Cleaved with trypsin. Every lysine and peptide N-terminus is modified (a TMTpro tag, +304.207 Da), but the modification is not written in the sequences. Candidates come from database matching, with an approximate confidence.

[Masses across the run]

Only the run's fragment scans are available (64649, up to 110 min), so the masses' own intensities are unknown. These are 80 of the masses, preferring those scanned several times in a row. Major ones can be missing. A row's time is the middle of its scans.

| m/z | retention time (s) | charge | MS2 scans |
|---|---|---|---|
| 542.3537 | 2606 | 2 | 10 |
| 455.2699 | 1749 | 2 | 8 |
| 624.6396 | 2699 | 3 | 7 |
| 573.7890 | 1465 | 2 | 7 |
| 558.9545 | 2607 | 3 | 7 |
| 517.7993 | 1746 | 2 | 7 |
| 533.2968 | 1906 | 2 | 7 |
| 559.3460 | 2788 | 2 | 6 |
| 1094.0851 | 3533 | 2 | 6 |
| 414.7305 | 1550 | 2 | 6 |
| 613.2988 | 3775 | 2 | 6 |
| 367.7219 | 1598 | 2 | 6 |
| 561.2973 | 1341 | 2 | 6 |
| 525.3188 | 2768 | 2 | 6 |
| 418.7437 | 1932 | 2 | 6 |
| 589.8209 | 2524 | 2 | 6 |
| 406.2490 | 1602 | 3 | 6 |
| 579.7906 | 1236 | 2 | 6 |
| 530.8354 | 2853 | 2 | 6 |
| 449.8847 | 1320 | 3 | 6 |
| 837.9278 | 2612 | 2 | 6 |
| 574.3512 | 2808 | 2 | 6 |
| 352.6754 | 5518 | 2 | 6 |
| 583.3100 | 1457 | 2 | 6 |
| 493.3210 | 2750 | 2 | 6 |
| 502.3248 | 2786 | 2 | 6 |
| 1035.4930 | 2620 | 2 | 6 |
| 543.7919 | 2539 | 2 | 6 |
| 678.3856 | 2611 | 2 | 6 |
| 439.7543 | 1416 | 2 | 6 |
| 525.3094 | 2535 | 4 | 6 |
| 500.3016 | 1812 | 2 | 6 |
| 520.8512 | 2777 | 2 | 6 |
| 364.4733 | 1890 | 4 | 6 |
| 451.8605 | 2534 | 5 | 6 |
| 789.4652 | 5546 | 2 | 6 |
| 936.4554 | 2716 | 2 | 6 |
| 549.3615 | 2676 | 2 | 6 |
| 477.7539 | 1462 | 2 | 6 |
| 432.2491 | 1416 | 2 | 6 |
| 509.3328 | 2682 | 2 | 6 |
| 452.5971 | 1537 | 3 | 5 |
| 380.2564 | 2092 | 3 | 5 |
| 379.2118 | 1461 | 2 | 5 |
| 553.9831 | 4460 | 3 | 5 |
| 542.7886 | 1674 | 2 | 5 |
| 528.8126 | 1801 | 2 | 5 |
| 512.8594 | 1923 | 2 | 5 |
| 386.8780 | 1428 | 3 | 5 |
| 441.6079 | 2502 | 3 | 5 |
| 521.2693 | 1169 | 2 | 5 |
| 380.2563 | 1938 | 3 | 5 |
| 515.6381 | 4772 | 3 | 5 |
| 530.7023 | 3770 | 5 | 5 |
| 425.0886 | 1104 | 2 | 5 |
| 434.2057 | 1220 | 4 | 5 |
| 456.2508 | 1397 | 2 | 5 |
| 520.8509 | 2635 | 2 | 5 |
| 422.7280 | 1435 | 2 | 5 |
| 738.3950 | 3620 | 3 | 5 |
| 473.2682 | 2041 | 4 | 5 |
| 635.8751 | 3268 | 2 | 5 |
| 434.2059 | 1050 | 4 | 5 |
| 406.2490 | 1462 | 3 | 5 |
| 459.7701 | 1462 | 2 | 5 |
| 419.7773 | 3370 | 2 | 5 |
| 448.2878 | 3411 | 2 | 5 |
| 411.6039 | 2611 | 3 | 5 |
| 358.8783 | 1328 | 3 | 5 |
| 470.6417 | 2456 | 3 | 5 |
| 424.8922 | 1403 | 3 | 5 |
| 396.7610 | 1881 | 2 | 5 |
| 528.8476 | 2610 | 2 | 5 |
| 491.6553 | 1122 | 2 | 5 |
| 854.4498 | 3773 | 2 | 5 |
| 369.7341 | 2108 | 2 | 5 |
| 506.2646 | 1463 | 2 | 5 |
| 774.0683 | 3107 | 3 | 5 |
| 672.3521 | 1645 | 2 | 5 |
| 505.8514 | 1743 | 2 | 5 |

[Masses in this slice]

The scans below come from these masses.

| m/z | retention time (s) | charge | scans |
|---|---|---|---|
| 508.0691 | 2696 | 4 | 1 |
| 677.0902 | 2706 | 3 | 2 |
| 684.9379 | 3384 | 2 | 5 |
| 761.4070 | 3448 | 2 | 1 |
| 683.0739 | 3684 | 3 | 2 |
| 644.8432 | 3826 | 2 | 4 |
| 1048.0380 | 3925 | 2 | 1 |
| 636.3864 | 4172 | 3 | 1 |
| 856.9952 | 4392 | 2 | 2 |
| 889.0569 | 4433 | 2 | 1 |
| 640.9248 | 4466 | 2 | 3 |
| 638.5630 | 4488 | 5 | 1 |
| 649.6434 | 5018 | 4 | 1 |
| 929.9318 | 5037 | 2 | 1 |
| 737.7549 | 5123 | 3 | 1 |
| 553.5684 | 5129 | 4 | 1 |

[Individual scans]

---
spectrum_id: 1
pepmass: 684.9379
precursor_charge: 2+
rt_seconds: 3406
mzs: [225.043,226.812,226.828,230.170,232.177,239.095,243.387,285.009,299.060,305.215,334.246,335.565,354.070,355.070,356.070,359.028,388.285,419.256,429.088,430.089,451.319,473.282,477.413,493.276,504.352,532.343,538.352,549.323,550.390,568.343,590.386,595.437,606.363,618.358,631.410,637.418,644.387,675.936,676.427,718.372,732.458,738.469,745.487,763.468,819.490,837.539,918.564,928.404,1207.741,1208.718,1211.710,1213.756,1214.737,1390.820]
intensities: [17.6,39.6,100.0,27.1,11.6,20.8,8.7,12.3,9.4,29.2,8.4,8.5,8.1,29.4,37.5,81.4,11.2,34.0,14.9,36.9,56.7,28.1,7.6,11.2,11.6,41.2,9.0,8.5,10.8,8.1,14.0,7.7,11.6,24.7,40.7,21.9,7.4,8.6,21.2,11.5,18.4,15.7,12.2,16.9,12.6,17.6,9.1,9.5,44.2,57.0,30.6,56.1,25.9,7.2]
Interpreted peaks:
451.319	y1+
550.390	y2+
637.418	y3+
738.469	y4+
837.539	y5+
419.256	b1+
532.343	b2+
631.410	b3+
732.458	b4+
819.490	b5+
918.564	b6+
504.352	a2+
675.936	p-H2O++
676.427	p-NH3++
305.215	whole tag
Candidates:
1) NIVTSVK: 99%

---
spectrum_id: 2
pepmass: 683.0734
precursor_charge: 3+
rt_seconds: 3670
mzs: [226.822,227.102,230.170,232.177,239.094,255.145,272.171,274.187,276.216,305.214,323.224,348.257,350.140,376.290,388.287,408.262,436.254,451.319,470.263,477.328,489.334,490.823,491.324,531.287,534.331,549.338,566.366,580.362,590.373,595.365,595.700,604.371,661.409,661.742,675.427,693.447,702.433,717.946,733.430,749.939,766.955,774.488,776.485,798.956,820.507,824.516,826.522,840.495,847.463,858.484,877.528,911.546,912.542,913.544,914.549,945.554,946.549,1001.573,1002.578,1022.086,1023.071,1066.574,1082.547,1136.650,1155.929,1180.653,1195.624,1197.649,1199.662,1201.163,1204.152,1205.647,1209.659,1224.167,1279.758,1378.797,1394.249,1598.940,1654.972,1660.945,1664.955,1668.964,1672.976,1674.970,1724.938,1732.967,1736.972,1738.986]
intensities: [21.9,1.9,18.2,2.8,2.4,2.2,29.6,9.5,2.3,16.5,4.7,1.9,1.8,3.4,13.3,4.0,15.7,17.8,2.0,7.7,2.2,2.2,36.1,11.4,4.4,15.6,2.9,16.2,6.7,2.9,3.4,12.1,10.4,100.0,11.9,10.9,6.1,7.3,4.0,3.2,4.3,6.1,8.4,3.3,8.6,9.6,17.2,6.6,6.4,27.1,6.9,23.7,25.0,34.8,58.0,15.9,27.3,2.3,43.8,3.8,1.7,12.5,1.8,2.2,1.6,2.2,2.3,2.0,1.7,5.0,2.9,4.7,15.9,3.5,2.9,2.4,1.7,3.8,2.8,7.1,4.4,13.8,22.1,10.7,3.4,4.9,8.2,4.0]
Interpreted peaks:
451.319	y1+
580.362	y2+
693.447	y3+
1066.574	y6+
749.939	y7++
436.254	b1+
549.338	b2+
491.324	b3++
604.371	b5++
798.956	b8++
776.485	y4-CH4SO+
1002.578	y6-CH4SO+
717.946	y7-CH4SO++
595.365	b5-H2O++
408.262	a1+
661.742	p-CH4SO+++
305.214	whole tag
Candidates:
1) MLKPEM[Oxidation]IEK: 99%

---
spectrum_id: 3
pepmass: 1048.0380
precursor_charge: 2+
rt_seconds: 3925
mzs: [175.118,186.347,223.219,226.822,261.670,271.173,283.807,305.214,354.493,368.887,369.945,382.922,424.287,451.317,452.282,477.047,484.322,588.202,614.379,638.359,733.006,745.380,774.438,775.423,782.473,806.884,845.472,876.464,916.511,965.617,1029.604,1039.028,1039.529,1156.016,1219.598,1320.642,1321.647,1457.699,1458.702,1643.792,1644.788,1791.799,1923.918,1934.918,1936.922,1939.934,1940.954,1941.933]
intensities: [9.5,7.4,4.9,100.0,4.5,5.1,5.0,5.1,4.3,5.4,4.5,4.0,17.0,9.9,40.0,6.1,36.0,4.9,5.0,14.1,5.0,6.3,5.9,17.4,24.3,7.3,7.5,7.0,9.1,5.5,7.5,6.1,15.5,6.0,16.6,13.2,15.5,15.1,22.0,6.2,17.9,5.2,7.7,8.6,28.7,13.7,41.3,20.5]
Interpreted peaks:
175.118	y1+
484.322	y4+
1219.598	y11+
1320.642	y12+
1457.699	y13+
1643.792	y14+
452.282	b1+
638.359	b2+
775.423	b3+
876.464	b4+
271.173	y2-NH3+
424.287	a1+
1039.028	p-H2O++
1039.529	p-NH3++
305.214	whole tag
1321.647	y12+ iso1
1458.702	y13+ iso1
Candidates:
1) FWHTGNGYTNEPVLR: 90%
Likely co-fragmented peptide: NGALNAAIVGQPAYK, charge 2, m/z 1048.11; its peaks: y1+ 451.317, y2+ 614.379, b5+ 774.438, y4+ 782.473, b6+ 845.472, b7+ 916.511

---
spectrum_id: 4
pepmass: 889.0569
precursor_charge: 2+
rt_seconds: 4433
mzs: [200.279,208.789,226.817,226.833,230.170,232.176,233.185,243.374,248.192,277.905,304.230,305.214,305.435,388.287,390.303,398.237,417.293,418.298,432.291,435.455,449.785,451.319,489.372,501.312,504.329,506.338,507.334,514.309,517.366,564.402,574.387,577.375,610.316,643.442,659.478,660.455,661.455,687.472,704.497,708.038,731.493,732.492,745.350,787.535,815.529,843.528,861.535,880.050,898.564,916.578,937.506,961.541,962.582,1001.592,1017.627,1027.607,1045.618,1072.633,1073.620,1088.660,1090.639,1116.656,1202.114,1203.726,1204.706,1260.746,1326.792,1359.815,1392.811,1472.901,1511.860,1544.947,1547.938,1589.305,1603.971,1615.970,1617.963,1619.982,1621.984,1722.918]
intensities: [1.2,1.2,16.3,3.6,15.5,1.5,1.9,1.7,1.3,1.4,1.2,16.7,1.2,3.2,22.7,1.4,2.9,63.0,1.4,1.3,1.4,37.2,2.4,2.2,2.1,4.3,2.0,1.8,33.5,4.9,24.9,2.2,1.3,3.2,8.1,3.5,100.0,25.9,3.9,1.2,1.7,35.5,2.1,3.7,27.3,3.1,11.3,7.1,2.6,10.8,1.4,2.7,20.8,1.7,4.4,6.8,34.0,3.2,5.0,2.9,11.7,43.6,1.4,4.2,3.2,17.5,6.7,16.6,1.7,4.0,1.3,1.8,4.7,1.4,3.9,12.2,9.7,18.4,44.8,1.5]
Interpreted peaks:
451.319	y1+
564.402	y2+
661.455	y3+
732.492	y4+
861.535	y5+
962.582	y6+
1090.639	y7+
1203.726	y8+
1260.746	y9+
1359.815	y10+
418.298	b1+
517.366	b2+
574.387	b3+
687.472	b4+
815.529	b5+
916.578	b6+
1045.618	b7+
1116.656	b8+
1326.792	b10+
643.442	y3-H2O+
843.528	y5-H2O+
1072.633	y7-H2O+
1073.620	y7-NH3+
898.564	b6-H2O+
1027.607	b7-H2O+
390.303	a1+
489.372	a2+
659.478	a4+
787.535	a5+
1017.627	a7+
1088.660	a8+
880.050	p-H2O++
398.237	int VGLQ
305.214	whole tag
Candidates:
1) IVGLQTEAPLK: 99%

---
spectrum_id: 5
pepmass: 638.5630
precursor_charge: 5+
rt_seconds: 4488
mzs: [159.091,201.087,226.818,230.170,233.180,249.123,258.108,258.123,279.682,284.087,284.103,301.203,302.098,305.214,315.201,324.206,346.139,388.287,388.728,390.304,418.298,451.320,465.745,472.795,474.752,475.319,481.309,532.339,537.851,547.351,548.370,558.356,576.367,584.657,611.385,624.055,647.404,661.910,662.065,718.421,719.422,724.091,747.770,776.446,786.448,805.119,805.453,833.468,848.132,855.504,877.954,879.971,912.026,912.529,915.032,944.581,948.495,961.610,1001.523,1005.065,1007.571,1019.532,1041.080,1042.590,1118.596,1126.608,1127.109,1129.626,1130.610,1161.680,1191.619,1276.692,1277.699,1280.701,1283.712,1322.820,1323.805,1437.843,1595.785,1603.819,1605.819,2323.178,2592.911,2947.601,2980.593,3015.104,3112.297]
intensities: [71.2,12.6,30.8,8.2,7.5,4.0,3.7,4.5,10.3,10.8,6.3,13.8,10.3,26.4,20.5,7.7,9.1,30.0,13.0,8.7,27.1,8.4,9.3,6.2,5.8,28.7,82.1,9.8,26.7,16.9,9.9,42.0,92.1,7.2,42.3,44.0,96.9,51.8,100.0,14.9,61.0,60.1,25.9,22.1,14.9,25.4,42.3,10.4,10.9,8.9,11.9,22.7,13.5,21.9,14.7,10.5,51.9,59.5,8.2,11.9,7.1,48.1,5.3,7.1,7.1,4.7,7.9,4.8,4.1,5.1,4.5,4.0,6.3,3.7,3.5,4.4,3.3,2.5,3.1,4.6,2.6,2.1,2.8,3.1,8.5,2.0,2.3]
Interpreted peaks:
961.610	y6+
481.309	y6++
537.851	y7++
611.385	y8++
1322.820	y9+
661.910	y9++
1437.843	y10+
719.422	y10++
624.055	y11+++
662.065	y12+++
724.091	y13+++
747.770	y14+++
805.119	y16+++
848.132	y17+++
418.298	b1+
475.319	b2+
576.367	b3+
647.404	b4+
776.446	b5+
833.468	b6+
948.495	b7+
1019.532	b8+
944.581	y6-NH3+
472.795	y6-NH3++
558.356	b3-H2O+
1001.523	b8-H2O+
390.304	a1+
548.370	a3+
201.087	int AE
249.123	int TF
258.108	int AEG
258.123	int AW
284.087	int EGD-H2O
302.098	int EGD
547.351	int NK
159.091	immonium W
305.214	whole tag
805.453	y16+++ iso1
Candidates:
1) LGTAEGDAWNKDTFIPTVGKR: 99%

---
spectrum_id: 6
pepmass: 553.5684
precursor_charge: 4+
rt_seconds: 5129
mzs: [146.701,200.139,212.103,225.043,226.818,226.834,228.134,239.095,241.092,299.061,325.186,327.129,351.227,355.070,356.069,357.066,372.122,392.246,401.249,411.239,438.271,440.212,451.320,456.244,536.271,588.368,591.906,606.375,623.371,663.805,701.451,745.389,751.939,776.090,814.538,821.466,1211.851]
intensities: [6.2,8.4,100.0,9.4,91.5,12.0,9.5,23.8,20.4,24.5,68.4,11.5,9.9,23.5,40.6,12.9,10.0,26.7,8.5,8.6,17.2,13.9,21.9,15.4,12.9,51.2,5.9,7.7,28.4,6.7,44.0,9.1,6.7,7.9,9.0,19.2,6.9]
Interpreted peaks:
451.320	y1+
623.371	y3+
821.466	y5+
411.239	y5++
392.246	b1+
588.368	b3+
701.451	b4+
814.538	b5+
Candidates:
1) SPVLLALDYNPTGDK: 99%

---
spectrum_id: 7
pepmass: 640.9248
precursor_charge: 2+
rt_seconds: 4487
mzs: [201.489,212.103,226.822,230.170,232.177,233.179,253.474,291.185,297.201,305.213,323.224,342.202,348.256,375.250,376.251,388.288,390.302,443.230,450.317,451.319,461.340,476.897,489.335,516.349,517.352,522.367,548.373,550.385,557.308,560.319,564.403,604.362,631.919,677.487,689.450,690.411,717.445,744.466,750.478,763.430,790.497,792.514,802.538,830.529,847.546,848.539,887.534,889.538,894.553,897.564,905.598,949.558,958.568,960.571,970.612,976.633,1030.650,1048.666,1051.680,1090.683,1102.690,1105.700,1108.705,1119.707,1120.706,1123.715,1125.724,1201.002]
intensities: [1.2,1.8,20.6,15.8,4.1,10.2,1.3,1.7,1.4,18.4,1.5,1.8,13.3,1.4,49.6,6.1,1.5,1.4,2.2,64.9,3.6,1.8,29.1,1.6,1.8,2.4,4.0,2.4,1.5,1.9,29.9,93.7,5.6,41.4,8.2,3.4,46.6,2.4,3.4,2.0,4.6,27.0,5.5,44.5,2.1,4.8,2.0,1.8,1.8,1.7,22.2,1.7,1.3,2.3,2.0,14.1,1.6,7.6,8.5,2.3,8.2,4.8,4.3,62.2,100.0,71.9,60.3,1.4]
Interpreted peaks: -
Candidates: none found

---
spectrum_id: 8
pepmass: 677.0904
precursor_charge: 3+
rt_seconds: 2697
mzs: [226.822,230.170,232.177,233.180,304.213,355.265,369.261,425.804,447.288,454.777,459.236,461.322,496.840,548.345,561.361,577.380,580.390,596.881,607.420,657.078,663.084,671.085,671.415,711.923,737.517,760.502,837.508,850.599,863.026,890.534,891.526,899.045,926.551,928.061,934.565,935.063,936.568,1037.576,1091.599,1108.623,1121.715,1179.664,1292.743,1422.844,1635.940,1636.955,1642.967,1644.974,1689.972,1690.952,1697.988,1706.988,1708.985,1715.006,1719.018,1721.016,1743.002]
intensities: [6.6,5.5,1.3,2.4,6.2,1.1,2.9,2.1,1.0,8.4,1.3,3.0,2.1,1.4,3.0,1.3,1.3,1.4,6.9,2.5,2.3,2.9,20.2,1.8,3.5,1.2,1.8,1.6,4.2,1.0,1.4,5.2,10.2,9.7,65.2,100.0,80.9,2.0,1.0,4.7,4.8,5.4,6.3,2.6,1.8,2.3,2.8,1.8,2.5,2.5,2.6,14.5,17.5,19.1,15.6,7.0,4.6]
Interpreted peaks:
607.420	y2+
304.213	y2++
837.508	y4+
454.777	y5++
1108.623	y7+
1179.664	y8+
1292.743	y9+
737.517	b1+
369.261	b1++
850.599	b2+
425.804	b2++
461.322	b3++
496.840	b4++
1121.715	b5+
561.361	b5++
596.881	b6++
1422.844	b8+
711.923	b8++
890.534	y5-H2O+
891.526	y5-NH3+
1091.599	y7-NH3+
671.085	p-H2O+++
671.415	p-NH3+++
Candidates:
1) KLAAEATEKR: 99%

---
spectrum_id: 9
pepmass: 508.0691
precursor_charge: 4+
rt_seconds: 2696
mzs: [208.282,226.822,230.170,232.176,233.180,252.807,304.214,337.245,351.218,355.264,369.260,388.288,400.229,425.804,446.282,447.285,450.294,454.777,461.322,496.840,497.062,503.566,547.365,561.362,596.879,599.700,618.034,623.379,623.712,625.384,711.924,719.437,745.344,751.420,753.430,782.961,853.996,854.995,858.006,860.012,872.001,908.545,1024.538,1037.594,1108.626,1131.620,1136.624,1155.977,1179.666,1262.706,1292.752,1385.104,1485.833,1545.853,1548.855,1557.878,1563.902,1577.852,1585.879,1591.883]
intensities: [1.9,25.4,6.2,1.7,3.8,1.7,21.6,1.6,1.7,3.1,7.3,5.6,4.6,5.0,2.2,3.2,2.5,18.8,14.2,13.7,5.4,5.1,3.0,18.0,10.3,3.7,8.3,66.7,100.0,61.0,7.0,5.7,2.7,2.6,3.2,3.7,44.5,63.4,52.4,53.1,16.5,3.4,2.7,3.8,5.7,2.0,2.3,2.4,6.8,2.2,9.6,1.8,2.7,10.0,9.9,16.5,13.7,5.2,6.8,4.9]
The same neutral mass as scan 8, in a different charge state and at about the same time. Recurring here: that scan's b5++, b6++, b8++, y2++, y5++, y7+, y8+ and y9+.
Interpreted peaks:
304.214	y2++
908.545	y5+
454.777	y5++
1037.594	y6+
1108.626	y7+
1179.666	y8+
1292.752	y9+
369.260	b1++
425.804	b2++
461.322	b3++
496.840	b4++
561.362	b5++
596.879	b6++
711.924	b8++
719.437	y3-NH3+
503.566	p-H2O++++
Candidates:
1) KLAAEATEKR: 99%

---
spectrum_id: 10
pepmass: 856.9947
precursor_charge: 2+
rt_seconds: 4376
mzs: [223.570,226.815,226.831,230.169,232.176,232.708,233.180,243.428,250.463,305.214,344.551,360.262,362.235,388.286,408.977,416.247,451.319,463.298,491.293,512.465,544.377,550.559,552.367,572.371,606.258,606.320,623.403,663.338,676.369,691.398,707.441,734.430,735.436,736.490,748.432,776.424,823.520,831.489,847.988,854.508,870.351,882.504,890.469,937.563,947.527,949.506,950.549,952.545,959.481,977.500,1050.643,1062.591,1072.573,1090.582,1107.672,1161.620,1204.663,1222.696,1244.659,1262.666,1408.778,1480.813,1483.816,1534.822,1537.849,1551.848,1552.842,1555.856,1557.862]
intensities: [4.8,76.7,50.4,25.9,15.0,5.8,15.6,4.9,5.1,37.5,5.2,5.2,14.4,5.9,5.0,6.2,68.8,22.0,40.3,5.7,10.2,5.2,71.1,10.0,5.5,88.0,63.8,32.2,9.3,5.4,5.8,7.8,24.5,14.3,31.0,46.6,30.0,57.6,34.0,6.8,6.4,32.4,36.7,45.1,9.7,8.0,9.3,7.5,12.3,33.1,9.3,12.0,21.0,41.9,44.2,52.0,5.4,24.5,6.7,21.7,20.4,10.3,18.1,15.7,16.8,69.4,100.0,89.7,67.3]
Interpreted peaks:
451.319	y1+
552.367	y2+
623.403	y3+
736.490	y4+
823.520	y5+
937.563	y6+
1050.643	y7+
1107.672	y8+
1222.696	y9+
491.293	b1+
606.320	b2+
663.338	b3+
776.424	b4+
890.469	b5+
977.500	b6+
1090.582	b7+
1161.620	b8+
1262.666	b9+
959.481	b6-H2O+
1072.573	b7-H2O+
1244.659	b9-H2O+
463.298	a1+
748.432	a4+
949.506	a6+
1062.591	a7+
847.988	p-H2O++
305.214	whole tag
Candidates:
1) WDGINSLATK: 99%

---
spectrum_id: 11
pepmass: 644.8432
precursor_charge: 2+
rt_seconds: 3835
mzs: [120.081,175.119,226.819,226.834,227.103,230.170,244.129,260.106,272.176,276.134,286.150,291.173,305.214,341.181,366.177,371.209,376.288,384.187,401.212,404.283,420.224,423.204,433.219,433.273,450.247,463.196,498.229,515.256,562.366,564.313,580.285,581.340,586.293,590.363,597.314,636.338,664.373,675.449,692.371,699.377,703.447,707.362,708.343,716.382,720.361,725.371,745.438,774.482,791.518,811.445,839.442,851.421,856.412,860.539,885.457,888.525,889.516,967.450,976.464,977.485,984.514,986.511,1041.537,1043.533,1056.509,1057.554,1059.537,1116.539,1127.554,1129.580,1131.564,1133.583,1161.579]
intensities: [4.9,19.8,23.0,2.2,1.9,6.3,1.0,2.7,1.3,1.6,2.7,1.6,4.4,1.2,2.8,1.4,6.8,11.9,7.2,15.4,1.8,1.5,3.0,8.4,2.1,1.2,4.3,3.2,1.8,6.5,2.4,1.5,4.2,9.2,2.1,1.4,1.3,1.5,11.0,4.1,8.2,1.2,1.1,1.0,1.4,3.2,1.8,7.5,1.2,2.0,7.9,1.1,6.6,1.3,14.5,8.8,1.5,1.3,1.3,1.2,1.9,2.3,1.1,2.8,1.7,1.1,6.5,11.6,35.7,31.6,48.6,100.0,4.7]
Interpreted peaks:
175.119	y1+
450.247	y4+
597.314	y5+
725.371	y6+
856.412	y7+
433.273	b1+
564.313	b2+
692.371	b3+
839.442	b4+
986.511	b5+
1043.533	b6+
286.150	y3-NH3+
433.219	y4-NH3+
580.285	y5-NH3+
708.343	y6-NH3+
664.373	a3+
811.445	a4+
636.338	p-NH3++
120.081	immonium F
305.214	whole tag
Candidates:
1) QMQFFGAR: 99%
Likely co-fragmented peptide: VWLANPER, charge 2, m/z 644.87; its peaks: y3+ 401.212, y4+ 515.256, y5+ 586.293, b2+ 590.363, y6+ 699.377, b3+ 703.447, b4+ 774.482, y7+ 885.457, b5+ 888.525

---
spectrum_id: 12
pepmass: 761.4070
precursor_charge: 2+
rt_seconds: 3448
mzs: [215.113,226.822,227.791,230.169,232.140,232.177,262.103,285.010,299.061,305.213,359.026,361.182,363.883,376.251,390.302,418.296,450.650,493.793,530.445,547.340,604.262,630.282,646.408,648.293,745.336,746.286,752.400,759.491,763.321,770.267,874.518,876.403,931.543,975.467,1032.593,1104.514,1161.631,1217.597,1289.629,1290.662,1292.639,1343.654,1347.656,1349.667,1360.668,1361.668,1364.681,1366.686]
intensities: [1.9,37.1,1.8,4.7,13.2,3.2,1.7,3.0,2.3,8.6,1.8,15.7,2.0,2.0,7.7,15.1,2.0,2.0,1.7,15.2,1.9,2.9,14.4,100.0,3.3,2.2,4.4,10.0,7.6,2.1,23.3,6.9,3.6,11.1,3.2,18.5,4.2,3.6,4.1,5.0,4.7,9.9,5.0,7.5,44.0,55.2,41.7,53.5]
Interpreted peaks:
232.140	y2+
361.182	y3+
648.293	y6+
763.321	y7+
876.403	y8+
975.467	y9+
1104.514	y10+
418.296	b1+
547.340	b2+
646.408	b3+
759.491	b4+
874.518	b5+
931.543	b6+
1032.593	b7+
1161.631	b8+
1290.662	b9+
215.113	y2-NH3+
630.282	y6-H2O+
746.286	y7-NH3+
390.302	a1+
752.400	p-H2O++
305.213	whole tag
Candidates:
1) IEVIDGTEEGR: 99%

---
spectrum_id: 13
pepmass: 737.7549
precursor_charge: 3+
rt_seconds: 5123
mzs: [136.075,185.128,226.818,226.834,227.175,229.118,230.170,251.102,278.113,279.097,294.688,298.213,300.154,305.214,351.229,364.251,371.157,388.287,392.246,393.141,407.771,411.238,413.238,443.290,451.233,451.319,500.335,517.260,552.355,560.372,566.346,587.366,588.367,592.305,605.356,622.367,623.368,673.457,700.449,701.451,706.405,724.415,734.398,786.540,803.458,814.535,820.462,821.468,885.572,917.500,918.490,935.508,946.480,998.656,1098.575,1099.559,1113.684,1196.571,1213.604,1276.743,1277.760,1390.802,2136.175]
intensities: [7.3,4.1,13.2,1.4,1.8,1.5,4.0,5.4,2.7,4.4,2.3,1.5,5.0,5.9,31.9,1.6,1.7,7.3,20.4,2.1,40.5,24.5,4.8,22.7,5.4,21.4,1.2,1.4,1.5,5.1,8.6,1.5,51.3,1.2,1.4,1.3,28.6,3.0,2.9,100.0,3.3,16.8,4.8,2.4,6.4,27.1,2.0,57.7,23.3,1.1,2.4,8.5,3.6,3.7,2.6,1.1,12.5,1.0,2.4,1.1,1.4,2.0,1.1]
The same neutral mass as scan 6, at another charge and at about the same time. The peaks in common include scan 6's b1+, b3+, b4+, b5+, y1+, y3+, y5+ and y5++.
Interpreted peaks:
451.319	y1+
566.346	y2+
623.368	y3+
724.415	y4+
821.468	y5+
411.238	y5++
935.508	y6+
1098.575	y7+
1213.604	y8+
392.246	b1+
588.367	b3+
701.451	b4+
814.535	b5+
885.572	b6+
998.656	b7+
1113.684	b8+
1276.743	b9+
605.356	y3-H2O+
706.405	y4-H2O+
803.458	y5-H2O+
917.500	y6-H2O+
918.490	y6-NH3+
1196.571	y8-NH3+
364.251	a1+
560.372	a3+
673.457	a4+
786.540	a5+
185.128	int LA
227.175	int LL
229.118	int LD
251.102	int DY-CO
278.113	int YN
279.097	int DY
298.213	int LLA
300.154	int ALD
371.157	int PTGD
393.141	int DYN
413.238	int LALD
136.075	immonium Y
305.214	whole tag
Candidates:
1) SPVLLALDYNPTGDK: 99%

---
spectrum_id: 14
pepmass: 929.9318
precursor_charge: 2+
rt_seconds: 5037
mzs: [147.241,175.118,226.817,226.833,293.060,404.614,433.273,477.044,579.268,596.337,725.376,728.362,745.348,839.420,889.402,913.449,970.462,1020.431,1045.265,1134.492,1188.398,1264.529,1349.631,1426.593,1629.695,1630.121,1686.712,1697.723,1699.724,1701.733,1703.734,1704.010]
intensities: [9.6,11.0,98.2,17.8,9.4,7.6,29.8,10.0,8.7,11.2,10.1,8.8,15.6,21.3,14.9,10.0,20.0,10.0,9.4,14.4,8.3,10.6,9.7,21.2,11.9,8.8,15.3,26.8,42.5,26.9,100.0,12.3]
Interpreted peaks:
175.118	y1+
579.268	y4+
889.402	y6+
1020.431	y7+
1134.492	y8+
1426.593	y10+
433.273	b1+
596.337	b2+
725.376	b3+
839.420	b4+
970.462	b5+
Candidates:
1) QYENMYFSWMR: 99%

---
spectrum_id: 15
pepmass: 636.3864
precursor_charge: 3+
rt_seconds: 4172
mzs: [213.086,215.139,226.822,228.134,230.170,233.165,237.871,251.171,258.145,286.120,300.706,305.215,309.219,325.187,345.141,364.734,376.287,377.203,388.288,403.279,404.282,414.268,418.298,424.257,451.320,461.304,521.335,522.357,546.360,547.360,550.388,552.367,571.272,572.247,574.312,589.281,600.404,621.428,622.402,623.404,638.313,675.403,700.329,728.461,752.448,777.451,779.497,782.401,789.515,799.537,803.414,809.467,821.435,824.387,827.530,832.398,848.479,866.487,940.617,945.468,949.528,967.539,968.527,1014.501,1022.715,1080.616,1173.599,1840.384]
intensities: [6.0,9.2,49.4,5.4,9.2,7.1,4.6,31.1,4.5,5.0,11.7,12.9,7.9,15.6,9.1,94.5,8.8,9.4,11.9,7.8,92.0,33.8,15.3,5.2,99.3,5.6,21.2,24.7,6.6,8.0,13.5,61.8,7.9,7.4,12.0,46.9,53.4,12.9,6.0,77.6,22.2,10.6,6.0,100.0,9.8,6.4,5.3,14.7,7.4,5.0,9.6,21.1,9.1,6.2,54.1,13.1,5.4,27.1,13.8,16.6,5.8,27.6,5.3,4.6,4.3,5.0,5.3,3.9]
Interpreted peaks:
451.320	y1+
552.367	y2+
623.404	y3+
752.448	y4+
809.467	y5+
866.487	y6+
967.539	y7+
1080.616	y8+
404.282	b1+
600.404	b3+
728.461	b4+
827.530	b5+
940.617	b6+
848.479	y6-H2O+
949.528	y7-H2O+
376.287	a1+
799.537	a5+
215.139	int IT
228.134	int VQ
325.187	int PVQ
345.141	int TGGE
424.257	int PVQV
305.215	whole tag
Candidates:
1) VPVQVITGGEATK: 99%

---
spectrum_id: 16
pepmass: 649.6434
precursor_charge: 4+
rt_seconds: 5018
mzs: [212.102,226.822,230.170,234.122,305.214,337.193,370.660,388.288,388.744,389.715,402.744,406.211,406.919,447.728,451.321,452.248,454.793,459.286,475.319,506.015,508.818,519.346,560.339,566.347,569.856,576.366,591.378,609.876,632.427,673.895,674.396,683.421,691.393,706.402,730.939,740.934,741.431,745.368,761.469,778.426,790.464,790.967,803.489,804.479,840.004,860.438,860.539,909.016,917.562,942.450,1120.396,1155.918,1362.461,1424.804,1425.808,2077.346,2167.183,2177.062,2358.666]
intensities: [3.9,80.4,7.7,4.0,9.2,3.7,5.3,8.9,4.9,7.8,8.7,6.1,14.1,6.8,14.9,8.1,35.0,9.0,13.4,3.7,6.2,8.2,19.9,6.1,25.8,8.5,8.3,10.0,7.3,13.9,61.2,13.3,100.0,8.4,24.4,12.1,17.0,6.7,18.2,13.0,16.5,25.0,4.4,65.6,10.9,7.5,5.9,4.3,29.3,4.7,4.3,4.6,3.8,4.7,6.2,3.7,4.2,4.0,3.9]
Interpreted peaks:
451.321	y1+
591.378	y3+
706.402	y4+
569.856	y5++
683.421	y7++
740.934	y8++
790.464	y9++
840.004	y10++
560.339	y10+++
475.319	b2+
576.366	b3+
691.393	b4+
804.479	b5+
917.562	b6+
305.214	whole tag
741.431	y8++ iso1
790.967	y9++ iso1
Candidates:
1) GITDILVVDNLKDGT[Dehydrated]K: 70%
2) GITDILVVDNLKD[Dehydrated]GTK: 15%
Too few site-determining ions to place the modification firmly.

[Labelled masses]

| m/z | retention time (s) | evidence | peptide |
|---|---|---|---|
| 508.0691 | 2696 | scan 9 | KLAAEATEKR |
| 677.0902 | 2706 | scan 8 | KLAAEATEKR |
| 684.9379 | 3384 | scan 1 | NIVTSVK |
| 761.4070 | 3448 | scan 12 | IEVIDGTEEGR |
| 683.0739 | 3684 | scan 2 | MLKPEM[Oxidation]IEK |
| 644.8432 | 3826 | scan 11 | QMQFFGAR |
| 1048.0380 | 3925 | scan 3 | FWHTGNGYTNEPVLR |
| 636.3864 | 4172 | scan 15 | VPVQVITGGEATK |
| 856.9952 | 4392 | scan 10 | WDGINSLATK |
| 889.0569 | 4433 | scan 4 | IVGLQTEAPLK |
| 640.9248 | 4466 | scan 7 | not assigned |
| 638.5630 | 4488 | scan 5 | LGTAEGDAWNKDTFIPTVGKR |
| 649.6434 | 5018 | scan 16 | GITDILVVDNLKDGT[Dehydrated]K (site uncertain) |
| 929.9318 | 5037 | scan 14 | QYENMYFSWMR |
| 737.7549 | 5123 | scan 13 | SPVLLALDYNPTGDK |
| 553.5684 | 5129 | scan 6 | SPVLLALDYNPTGDK |